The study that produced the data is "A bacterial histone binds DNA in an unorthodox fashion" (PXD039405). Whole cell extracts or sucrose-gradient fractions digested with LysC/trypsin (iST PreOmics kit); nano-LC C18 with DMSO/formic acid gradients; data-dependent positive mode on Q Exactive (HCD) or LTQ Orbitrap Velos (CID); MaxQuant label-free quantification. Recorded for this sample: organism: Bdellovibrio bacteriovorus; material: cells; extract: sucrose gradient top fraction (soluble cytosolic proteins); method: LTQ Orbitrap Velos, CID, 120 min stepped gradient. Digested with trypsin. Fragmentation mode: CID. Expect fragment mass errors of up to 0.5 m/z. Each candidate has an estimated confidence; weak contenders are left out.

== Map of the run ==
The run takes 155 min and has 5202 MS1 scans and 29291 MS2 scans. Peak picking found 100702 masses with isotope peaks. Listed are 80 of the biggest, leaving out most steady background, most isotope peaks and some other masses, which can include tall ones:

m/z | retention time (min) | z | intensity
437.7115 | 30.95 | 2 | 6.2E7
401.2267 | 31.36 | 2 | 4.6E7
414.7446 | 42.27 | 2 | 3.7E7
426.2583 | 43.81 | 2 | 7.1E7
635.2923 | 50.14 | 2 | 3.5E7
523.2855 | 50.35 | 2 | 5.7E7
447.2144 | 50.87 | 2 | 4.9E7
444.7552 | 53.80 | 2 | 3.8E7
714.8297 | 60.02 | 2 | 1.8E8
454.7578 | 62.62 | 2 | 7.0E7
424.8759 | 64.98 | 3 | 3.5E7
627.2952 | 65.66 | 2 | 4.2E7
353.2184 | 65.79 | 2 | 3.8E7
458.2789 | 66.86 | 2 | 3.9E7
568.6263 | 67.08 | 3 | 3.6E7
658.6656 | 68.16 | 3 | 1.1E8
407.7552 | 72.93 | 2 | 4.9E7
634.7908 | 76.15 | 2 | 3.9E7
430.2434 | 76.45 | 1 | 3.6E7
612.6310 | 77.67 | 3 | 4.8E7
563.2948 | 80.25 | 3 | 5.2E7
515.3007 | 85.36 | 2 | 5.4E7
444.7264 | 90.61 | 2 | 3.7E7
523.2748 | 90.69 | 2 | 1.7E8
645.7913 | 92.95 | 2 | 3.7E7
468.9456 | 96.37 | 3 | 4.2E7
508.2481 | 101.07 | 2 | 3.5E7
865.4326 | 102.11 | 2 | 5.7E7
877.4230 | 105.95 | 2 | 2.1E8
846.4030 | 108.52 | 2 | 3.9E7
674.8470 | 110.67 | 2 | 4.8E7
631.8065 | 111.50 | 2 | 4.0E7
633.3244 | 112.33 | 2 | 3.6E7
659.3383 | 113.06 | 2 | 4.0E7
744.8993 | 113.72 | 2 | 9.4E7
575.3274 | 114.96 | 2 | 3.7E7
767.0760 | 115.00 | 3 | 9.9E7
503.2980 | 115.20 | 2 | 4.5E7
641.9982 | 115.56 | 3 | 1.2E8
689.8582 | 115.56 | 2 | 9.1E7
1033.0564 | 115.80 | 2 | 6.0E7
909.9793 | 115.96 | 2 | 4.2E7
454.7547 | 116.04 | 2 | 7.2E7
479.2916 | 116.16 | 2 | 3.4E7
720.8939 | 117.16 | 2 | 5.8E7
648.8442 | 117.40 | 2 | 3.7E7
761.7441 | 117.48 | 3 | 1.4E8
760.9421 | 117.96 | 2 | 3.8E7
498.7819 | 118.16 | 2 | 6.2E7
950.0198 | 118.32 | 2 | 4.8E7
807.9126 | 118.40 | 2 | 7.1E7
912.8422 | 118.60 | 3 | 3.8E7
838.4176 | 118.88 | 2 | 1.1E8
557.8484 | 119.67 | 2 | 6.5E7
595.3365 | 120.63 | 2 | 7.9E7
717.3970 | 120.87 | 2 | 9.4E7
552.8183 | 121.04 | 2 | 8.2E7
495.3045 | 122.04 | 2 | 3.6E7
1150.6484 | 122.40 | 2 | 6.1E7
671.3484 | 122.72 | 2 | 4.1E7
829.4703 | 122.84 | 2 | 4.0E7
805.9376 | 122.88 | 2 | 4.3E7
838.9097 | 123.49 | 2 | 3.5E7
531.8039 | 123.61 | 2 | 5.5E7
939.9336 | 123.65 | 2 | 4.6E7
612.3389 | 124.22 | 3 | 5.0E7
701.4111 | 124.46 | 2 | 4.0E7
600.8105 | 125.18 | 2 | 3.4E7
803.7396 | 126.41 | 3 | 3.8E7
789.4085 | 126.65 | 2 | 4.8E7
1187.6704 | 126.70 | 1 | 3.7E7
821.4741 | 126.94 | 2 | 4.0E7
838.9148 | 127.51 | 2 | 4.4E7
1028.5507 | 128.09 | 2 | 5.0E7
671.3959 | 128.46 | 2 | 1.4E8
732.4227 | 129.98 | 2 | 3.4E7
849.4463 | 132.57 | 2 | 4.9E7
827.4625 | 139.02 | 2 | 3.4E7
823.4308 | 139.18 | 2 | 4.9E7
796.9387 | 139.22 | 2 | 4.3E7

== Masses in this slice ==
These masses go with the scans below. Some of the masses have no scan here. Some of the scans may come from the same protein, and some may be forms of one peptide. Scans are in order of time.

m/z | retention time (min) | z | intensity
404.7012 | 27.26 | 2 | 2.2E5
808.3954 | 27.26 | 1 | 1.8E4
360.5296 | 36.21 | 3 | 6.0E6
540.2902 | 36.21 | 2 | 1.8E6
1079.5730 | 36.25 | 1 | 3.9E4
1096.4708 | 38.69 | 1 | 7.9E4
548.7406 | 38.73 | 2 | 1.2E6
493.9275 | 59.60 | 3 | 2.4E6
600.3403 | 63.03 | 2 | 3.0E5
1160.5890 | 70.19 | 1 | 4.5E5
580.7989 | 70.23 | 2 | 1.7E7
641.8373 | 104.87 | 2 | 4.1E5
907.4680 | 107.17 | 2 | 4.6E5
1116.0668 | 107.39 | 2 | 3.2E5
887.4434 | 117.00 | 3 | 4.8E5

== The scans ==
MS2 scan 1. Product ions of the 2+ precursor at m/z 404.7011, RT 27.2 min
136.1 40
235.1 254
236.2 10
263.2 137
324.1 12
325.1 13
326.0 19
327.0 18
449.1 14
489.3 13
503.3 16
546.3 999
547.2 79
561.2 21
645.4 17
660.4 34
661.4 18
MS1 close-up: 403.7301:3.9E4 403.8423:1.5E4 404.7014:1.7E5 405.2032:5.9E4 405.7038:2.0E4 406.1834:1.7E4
Explained peaks: 546.3 (y5) | 263.2 (b2) | 235.1 (a2) | 547.2 (y5 13C)
Match: YVGEANR
Reliability: high, 95%

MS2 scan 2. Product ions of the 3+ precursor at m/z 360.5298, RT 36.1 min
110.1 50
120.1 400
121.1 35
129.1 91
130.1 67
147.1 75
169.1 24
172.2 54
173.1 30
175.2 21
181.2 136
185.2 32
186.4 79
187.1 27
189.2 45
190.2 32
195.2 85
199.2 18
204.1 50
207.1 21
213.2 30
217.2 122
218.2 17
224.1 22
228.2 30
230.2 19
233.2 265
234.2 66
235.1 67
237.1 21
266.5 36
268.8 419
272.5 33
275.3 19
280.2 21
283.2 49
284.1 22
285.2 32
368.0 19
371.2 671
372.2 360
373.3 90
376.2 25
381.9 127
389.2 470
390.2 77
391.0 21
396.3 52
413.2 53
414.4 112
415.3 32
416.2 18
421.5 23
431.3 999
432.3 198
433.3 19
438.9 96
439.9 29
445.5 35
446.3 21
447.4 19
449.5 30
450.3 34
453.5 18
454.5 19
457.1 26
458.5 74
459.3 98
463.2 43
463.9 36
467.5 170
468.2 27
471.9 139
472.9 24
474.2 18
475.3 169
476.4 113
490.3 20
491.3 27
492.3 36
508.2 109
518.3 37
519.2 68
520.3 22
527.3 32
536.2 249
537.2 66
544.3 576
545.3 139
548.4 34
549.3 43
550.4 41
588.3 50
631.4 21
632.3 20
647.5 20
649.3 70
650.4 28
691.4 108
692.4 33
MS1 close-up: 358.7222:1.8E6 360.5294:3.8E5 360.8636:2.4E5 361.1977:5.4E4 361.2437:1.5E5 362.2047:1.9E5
Explained peaks: 147.1 (y1) | 204.1 (y2) | 431.3 (y4) | 544.3 (y5) | 691.4 (y6) | 471.9 (y8++) | 389.2 (b3) | 195.2 (b3++) | 536.2 (b4) | 268.8 (b4++) | 649.3 (b5) | 217.2 (b5+++) | 381.9 (b6++) | 438.9 (b7++) | 467.5 (b8++) | 129.1 (y1-H2O) | 371.2 (b3-H2O) | 224.1 (a2) | 120.1 (imm F) | 390.2 (b3 13C) | 432.3 (y4 13C) | 537.2 (b4 13C) | 545.3 (y5 13C) | 650.4 (b5 13C) | 692.4 (y6 13C)
Match: HNHFLLNGK
Reliability: very high, 99%

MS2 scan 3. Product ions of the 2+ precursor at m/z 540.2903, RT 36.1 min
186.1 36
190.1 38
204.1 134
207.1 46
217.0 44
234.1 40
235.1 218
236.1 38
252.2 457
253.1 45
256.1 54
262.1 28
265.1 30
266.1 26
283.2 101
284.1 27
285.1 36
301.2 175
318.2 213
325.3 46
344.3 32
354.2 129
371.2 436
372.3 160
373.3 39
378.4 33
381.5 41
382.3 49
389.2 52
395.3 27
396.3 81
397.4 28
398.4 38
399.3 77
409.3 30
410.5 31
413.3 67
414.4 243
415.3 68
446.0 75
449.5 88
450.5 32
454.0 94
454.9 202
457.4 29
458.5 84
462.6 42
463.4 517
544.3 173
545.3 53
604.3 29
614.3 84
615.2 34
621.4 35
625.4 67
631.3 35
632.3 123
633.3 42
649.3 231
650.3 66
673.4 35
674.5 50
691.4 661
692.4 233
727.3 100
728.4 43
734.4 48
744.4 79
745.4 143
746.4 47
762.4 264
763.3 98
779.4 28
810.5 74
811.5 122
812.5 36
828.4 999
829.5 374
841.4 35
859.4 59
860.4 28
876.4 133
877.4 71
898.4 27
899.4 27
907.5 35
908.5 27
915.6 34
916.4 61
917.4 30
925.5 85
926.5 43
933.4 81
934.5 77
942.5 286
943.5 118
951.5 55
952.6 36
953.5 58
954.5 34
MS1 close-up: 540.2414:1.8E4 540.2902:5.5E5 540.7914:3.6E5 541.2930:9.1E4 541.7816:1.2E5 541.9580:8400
The same neutral mass as scan 2, in a different charge state and at about the same time. The peaks in common include that scan's b3, b5, y2, y5 and y6.
Explained peaks: 204.1 (y2) | 318.2 (y3) | 544.3 (y5) | 691.4 (y6) | 828.4 (y7) | 942.5 (y8) | 252.2 (b2) | 389.2 (b3) | 649.3 (b5) | 762.4 (b6) | 876.4 (b7) | 933.4 (b8) | 186.1 (y2-H2O) | 301.2 (y3-NH3) | 811.5 (y7-NH3) | 925.5 (y8-NH3) | 234.1 (b2-H2O) | 235.1 (b2-NH3) | 371.2 (b3-H2O) | 631.3 (b5-H2O) | 632.3 (b5-NH3) | 744.4 (b6-H2O) | 745.4 (b6-NH3) | 859.4 (b7-NH3) | 916.4 (b8-NH3) | 545.3 (y5 13C) | 633.3 (b5-NH3 13C) | 650.3 (b5 13C) | 692.4 (y6 13C) | 746.4 (b6-NH3 13C) | 763.3 (b6 13C) | 812.5 (y7-NH3 13C) | 829.5 (y7 13C) | 860.4 (b7-NH3 13C) | 877.4 (b7 13C) | 917.4 (b8-NH3 13C) | 926.5 (y8-NH3 13C) | 943.5 (y8 13C)
Match: HNHFLLNGK
Reliability: very high, 99%

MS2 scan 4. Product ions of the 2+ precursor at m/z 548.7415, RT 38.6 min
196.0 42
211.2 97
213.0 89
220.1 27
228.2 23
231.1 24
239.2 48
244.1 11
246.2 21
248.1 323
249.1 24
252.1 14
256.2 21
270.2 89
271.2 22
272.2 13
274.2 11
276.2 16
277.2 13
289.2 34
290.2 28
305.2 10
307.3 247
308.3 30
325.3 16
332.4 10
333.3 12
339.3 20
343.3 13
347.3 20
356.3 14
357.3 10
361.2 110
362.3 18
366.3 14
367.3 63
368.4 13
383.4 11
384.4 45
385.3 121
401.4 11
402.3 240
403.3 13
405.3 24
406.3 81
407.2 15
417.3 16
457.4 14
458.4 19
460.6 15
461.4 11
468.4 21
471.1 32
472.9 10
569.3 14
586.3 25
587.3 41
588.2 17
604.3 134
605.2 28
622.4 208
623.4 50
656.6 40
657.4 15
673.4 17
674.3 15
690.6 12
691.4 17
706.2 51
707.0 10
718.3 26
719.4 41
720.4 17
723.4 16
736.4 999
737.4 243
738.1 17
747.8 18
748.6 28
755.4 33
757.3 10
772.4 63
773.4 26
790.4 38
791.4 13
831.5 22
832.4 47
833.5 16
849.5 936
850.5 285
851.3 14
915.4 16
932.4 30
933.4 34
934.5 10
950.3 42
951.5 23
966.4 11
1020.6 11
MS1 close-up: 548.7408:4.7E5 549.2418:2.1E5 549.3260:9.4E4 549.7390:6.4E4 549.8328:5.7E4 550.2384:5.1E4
Explained peaks: 307.3 (y2) | 406.3 (y3) | 622.4 (y5) | 736.4 (y6) | 849.5 (y7) | 248.1 (b2) | 361.2 (b3) | 604.3 (b5) | 790.4 (b7) | 950.3 (b8) | 289.2 (y2-H2O) | 718.3 (y6-H2O) | 719.4 (y6-NH3) | 831.5 (y7-H2O) | 832.4 (y7-NH3) | 586.3 (b5-H2O) | 587.3 (b5-NH3) | 772.4 (b7-H2O) | 932.4 (b8-H2O) | 933.4 (b8-NH3) | 220.1 (a2) | 362.3 (b3 13C) | 407.2 (y3 13C) | 588.2 (b5-NH3 13C) | 623.4 (y5 13C) | 720.4 (y6-NH3 13C) | 737.4 (y6 13C) | 791.4 (b7 13C) | 833.5 (y7-NH3 13C) | 850.5 (y7 13C) | 934.5 (b8-NH3 13C) | 951.5 (b8 13C)
Match: SC[Carbamidomethyl]INESVC[Carbamidomethyl]K
Reliability: very high, 99%

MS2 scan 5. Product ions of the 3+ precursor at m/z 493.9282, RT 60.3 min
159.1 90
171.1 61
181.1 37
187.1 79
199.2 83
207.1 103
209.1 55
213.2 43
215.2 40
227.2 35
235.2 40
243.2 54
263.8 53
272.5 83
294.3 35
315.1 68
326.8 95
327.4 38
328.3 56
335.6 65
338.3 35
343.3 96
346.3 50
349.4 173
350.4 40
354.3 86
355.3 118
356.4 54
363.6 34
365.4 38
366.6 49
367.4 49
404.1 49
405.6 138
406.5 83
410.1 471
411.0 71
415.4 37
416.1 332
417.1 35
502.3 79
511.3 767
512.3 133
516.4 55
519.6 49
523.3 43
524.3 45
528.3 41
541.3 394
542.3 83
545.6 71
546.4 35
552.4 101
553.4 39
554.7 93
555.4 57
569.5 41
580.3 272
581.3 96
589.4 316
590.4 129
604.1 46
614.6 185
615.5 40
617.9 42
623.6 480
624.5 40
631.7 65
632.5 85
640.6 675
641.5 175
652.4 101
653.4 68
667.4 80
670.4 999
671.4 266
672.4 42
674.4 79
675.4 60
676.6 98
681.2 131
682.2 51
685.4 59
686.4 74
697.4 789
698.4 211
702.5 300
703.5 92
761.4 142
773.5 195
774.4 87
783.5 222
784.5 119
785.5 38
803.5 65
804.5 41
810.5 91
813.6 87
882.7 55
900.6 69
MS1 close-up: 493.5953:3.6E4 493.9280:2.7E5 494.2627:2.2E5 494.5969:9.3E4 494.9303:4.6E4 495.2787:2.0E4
Explained peaks: 355.3 (y3) | 541.3 (y5) | 670.4 (y6) | 783.5 (y7) | 343.3 (b3) | 511.3 (b5) | 697.4 (b6) | 349.4 (b6++) | 810.5 (b7) | 667.4 (b12++) | 523.3 (y5-H2O) | 652.4 (y6-H2O) | 227.2 (b2-NH3) | 159.1 (imm W) | 512.3 (b5 13C) | 542.3 (y5 13C) | 671.4 (y6 13C) | 698.4 (b6 13C) | 784.5 (y7 13C)
Match: RSVPAWLEADHAK
Reliability: very high, 99%

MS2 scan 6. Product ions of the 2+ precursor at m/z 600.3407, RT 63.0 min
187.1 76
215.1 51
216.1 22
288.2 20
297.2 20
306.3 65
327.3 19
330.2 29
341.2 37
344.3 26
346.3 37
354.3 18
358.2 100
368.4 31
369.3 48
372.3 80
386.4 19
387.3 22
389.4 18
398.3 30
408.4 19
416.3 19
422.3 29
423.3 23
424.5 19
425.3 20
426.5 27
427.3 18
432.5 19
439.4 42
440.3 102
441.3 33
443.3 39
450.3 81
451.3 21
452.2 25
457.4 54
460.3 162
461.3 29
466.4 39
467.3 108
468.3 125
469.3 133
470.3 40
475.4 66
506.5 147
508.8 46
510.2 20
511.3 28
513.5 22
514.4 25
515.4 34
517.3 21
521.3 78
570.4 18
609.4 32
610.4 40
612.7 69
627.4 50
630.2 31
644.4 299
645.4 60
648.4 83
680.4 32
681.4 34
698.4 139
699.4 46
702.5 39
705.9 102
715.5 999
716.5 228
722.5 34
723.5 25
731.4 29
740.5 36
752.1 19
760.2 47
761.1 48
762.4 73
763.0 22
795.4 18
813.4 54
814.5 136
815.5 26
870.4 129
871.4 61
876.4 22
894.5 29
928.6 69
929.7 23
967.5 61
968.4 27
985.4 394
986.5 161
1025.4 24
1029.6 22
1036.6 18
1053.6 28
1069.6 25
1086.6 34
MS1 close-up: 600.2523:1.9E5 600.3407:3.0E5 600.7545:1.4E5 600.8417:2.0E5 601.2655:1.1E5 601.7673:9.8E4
Explained peaks: 346.3 (y3) | 460.3 (y4) | 644.4 (y6) | 715.5 (y7) | 814.5 (y8) | 928.6 (y9) | 1029.6 (y10) | 1086.6 (y11) | 740.5 (b8) | 1053.6 (b11) | 443.3 (y4-NH3) | 698.4 (y7-NH3) | 506.5 (y10-H2O++) | 1069.6 (y11-NH3) | 369.3 (b4-NH3) | 467.3 (b5-H2O) | 468.3 (b5-NH3) | 609.4 (b7-H2O) | 610.4 (b7-NH3) | 722.5 (b8-H2O) | 1036.6 (b11-NH3) | 358.2 (a4 or y7++) | 461.3 (y4 13C) | 645.4 (y6 13C) | 699.4 (y7-NH3 13C) | 716.5 (y7 13C) | 815.5 (y8 13C) | 929.7 (y9 13C)
Match: IGTNVAALNAQK
Reliability: very high, 98%

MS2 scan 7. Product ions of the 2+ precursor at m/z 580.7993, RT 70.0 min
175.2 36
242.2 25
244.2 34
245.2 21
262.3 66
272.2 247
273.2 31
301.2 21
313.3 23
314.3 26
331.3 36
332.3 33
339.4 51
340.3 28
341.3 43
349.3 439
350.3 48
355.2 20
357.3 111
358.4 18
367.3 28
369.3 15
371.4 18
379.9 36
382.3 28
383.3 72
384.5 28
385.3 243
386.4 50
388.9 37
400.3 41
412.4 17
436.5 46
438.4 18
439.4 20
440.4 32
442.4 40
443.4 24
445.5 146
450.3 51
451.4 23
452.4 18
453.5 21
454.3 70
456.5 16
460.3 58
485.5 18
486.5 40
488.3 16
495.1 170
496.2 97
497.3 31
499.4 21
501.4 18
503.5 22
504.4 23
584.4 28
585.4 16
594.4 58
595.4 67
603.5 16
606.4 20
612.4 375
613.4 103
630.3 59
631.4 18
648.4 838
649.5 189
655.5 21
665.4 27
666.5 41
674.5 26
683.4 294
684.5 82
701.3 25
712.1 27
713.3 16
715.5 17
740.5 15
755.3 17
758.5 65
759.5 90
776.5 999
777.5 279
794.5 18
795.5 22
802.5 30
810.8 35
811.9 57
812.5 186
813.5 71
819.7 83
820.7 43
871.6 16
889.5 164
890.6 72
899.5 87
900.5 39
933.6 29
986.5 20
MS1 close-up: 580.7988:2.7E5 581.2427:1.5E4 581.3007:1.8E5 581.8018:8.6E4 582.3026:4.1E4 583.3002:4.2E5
Explained peaks: 175.2 (y1) | 262.3 (y2) | 349.3 (y3) | 648.4 (y6) | 776.5 (y7) | 889.5 (y8) | 445.5 (y8++) | 495.1 (y9++) | 272.2 (b3) | 385.3 (b4) | 612.4 (b6) | 683.4 (b7) | 812.5 (b8) | 899.5 (b9) | 986.5 (b10) | 460.3 (y4-H2O) | 758.5 (y7-H2O) | 759.5 (y7-NH3) | 367.3 (b4-H2O) | 594.4 (b6-H2O) | 595.4 (b6-NH3) | 665.4 (b7-H2O) | 666.5 (b7-NH3) | 795.5 (b8-NH3) | 357.3 (a4) | 655.5 (a7) | 350.3 (y3 13C) | 386.4 (b4 13C) | 613.4 (b6 13C) | 649.5 (y6 13C) | 684.5 (b7 13C) | 777.5 (y7 13C) | 813.5 (b8 13C) | 890.6 (y8 13C) | 900.5 (b9 13C)
Match: GDVIQVAESSR
Reliability: very high, 99%

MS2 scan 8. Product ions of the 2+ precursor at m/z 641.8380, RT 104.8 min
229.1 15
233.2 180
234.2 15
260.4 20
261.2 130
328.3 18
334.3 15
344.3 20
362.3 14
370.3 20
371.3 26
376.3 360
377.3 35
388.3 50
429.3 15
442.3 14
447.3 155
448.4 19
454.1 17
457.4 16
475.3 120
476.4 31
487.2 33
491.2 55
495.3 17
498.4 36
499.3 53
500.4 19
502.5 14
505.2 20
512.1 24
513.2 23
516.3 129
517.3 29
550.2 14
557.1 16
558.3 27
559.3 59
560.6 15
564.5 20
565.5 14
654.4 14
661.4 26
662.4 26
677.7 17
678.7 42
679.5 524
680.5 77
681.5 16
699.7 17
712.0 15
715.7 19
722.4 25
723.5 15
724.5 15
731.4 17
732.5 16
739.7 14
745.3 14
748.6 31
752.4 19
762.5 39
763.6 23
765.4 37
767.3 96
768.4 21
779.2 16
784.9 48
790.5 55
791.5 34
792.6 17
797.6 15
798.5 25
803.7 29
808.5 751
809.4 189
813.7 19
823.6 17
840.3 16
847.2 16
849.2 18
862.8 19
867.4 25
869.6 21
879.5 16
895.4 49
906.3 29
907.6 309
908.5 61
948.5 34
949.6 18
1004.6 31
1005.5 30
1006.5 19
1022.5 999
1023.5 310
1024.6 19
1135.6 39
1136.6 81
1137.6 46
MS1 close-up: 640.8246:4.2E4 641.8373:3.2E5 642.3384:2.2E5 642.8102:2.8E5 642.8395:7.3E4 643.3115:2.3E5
Explained peaks: 260.4 (y2) | 388.3 (y3) | 516.3 (y4) | 679.5 (y5) | 808.5 (y6) | 907.6 (y7) | 1022.5 (y8) | 1135.6 (y9) | 261.2 (b2) | 376.3 (b3) | 475.3 (b4) | 767.3 (b6) | 895.4 (b7) | 1136.6 (b9) | 371.3 (y3-NH3) | 498.4 (y4-H2O) | 499.3 (y4-NH3) | 661.4 (y5-H2O) | 662.4 (y5-NH3) | 790.5 (y6-H2O) | 1004.6 (y8-H2O) | 233.2 (a2) | 447.3 (a4) | 377.3 (b3 13C) | 476.4 (b4 13C) | 500.4 (y4-NH3 13C) | 517.3 (y4 13C) | 680.5 (y5 13C) | 768.4 (b6 13C) | 809.4 (y6 13C) | 908.5 (y7 13C) | 1137.6 (b9 13C)
Match: FLDVEYQQLK
Reliability: very high, 99%

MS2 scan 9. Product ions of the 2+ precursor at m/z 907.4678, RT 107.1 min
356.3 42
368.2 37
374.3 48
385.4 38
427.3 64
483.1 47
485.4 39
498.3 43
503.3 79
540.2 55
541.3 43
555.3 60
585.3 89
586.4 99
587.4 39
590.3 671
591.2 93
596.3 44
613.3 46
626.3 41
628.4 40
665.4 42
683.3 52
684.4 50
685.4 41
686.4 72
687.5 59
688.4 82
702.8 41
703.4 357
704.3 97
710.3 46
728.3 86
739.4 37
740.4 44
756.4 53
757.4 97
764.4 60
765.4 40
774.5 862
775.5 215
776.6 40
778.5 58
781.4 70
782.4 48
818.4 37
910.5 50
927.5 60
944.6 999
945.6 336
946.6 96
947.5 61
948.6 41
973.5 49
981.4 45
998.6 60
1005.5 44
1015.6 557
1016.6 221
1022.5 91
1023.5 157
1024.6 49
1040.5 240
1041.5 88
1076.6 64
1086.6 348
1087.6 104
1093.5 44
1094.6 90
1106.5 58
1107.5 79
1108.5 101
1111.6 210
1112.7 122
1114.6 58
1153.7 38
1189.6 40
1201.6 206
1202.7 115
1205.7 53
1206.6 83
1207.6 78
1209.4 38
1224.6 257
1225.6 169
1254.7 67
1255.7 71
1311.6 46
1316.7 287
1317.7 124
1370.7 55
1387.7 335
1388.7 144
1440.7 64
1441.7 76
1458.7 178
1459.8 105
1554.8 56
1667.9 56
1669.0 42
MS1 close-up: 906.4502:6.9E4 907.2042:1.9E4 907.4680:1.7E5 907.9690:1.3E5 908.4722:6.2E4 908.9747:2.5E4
Explained peaks: 374.3 (y3) | 503.3 (y4) | 590.3 (y5) | 703.4 (y6) | 774.5 (y7) | 944.6 (y9) | 1015.6 (y10) | 1086.6 (y11) | 1201.6 (y12) | 1316.7 (y13) | 1387.7 (y14) | 1458.7 (y15) | 427.3 (b4) | 498.3 (b5) | 613.3 (b6) | 728.3 (b7) | 1040.5 (b11) | 1111.6 (b12) | 1224.6 (b13) | 1311.6 (b14) | 1554.8 (b16) | 1667.9 (b17) | 686.4 (y6-NH3) | 756.4 (y7-H2O) | 757.4 (y7-NH3) | 998.6 (y10-NH3) | 1370.7 (y14-NH3) | 1441.7 (y15-NH3) | 596.3 (b6-NH3) | 710.3 (b7-H2O) | 781.4 (b8-H2O) | 1022.5 (b11-H2O) | 1023.5 (b11-NH3) | 1093.5 (b12-H2O) | 1094.6 (b12-NH3) | 1206.6 (b13-H2O) | 585.3 (a6) | 591.2 (y5 13C) | 704.3 (y6 13C) | 775.5 (y7 13C) | 945.6 (y9 13C) | 1016.6 (y10 13C) | 1024.6 (b11-NH3 13C) | 1041.5 (b11 13C) | 1087.6 (y11 13C) | 1112.7 (b12 13C) | 1202.7 (y12 13C) | 1225.6 (b13 13C) | 1317.7 (y13 13C) | 1388.7 (y14 13C) | 1459.8 (y15 13C) | 1669.0 (b17 13C)
Match: INQAADDAAGLAISENLK
Reliability: very high, 99%

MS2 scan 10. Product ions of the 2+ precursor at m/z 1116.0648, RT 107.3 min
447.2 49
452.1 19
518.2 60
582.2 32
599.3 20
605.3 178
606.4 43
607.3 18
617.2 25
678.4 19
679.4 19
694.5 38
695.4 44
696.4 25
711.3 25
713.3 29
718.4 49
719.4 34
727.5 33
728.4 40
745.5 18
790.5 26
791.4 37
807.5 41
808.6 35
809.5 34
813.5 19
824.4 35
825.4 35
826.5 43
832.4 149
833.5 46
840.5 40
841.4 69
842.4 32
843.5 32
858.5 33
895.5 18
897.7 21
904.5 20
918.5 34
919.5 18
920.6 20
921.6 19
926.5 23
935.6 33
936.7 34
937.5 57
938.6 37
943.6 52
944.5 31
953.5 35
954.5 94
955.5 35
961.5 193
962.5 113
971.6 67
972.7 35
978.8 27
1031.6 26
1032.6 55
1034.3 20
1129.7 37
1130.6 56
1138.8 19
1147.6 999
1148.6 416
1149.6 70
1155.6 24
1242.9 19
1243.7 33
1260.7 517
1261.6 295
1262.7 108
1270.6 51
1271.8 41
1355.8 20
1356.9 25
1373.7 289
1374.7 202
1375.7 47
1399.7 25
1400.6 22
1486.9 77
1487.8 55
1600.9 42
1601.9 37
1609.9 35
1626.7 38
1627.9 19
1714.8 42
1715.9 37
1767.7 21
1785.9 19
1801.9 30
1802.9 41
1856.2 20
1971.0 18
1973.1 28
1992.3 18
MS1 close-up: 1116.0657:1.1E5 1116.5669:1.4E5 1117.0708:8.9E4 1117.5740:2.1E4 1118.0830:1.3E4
Explained peaks: 447.2 (y4) | 518.2 (y5) | 605.3 (y6) | 718.4 (y7) | 832.4 (y8) | 961.5 (y9) | 1147.6 (y11) | 1260.7 (y12) | 1373.7 (y13) | 1486.9 (y14) | 1600.9 (y15) | 1714.8 (y16) | 1801.9 (y17) | 745.5 (b7) | 858.5 (b8) | 971.6 (b9) | 1155.6 (b11) | 1270.6 (b12) | 1399.7 (b13) | 1626.7 (b15) | 1130.6 (y11-NH3) | 1355.8 (y13-H2O) | 727.5 (b7-H2O) | 728.4 (b7-NH3) | 840.5 (b8-H2O) | 841.4 (b8-NH3) | 953.5 (b9-H2O) | 954.5 (b9-NH3) | 1609.9 (b15-NH3) | 606.4 (y6 13C) | 833.5 (y8 13C) | 842.4 (b8-NH3 13C) | 955.5 (b9-NH3 13C) | 962.5 (y9 13C) | 972.7 (b9 13C) | 1148.6 (y11 13C) | 1261.6 (y12 13C) | 1271.8 (b12 13C) | 1374.7 (y13 13C) | 1400.6 (b13 13C) | 1487.8 (y14 13C) | 1601.9 (y15 13C) | 1715.9 (y16 13C) | 1802.9 (y17 13C)
Match: LQSTSNNLLIADENLSAANSR
Reliability: very high, 99%

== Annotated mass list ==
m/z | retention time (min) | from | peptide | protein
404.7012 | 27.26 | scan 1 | YVGEANR | rpsD1
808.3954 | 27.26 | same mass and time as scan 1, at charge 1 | YVGEANR | rpsD1
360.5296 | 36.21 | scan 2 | HNHFLLNGK | rpsD1
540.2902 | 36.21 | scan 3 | HNHFLLNGK | rpsD1
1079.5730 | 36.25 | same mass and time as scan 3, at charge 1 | HNHFLLNGK | rpsD1
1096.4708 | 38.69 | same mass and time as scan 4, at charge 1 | SC[Carbamidomethyl]INESVC[Carbamidomethyl]K | rpsD1
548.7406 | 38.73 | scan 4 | SC[Carbamidomethyl]INESVC[Carbamidomethyl]K | rpsD1
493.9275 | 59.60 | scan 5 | RSVPAWLEADHAK | rpsD1
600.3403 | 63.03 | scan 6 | IGTNVAALNAQK | fliC4
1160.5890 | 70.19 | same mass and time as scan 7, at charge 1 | GDVIQVAESSR | rpsD1
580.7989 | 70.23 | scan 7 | GDVIQVAESSR | rpsD1
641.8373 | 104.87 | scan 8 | FLDVEYQQLK | fliC4
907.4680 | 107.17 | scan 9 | INQAADDAAGLAISENLK | fliC4
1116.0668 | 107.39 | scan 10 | LQSTSNNLLIADENLSAANSR | fliC4
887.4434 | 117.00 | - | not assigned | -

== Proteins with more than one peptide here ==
- Scans 1, 2, 3, 4, 5 and 7: 5 peptides of Small ribosomal subunit protein uS4A (rpsD1, Q6MJ35). These scans cover residues 2-10, 77-83, 122-130, 142-152 and 167-179 of its 208 residues.
- Scans 6, 8, 9 and 10: 4 peptides of Flagellin (fliC4, Q6H8R2). These scans cover residues 5-16, 38-55, 111-120 and 215-235 of its 277 residues.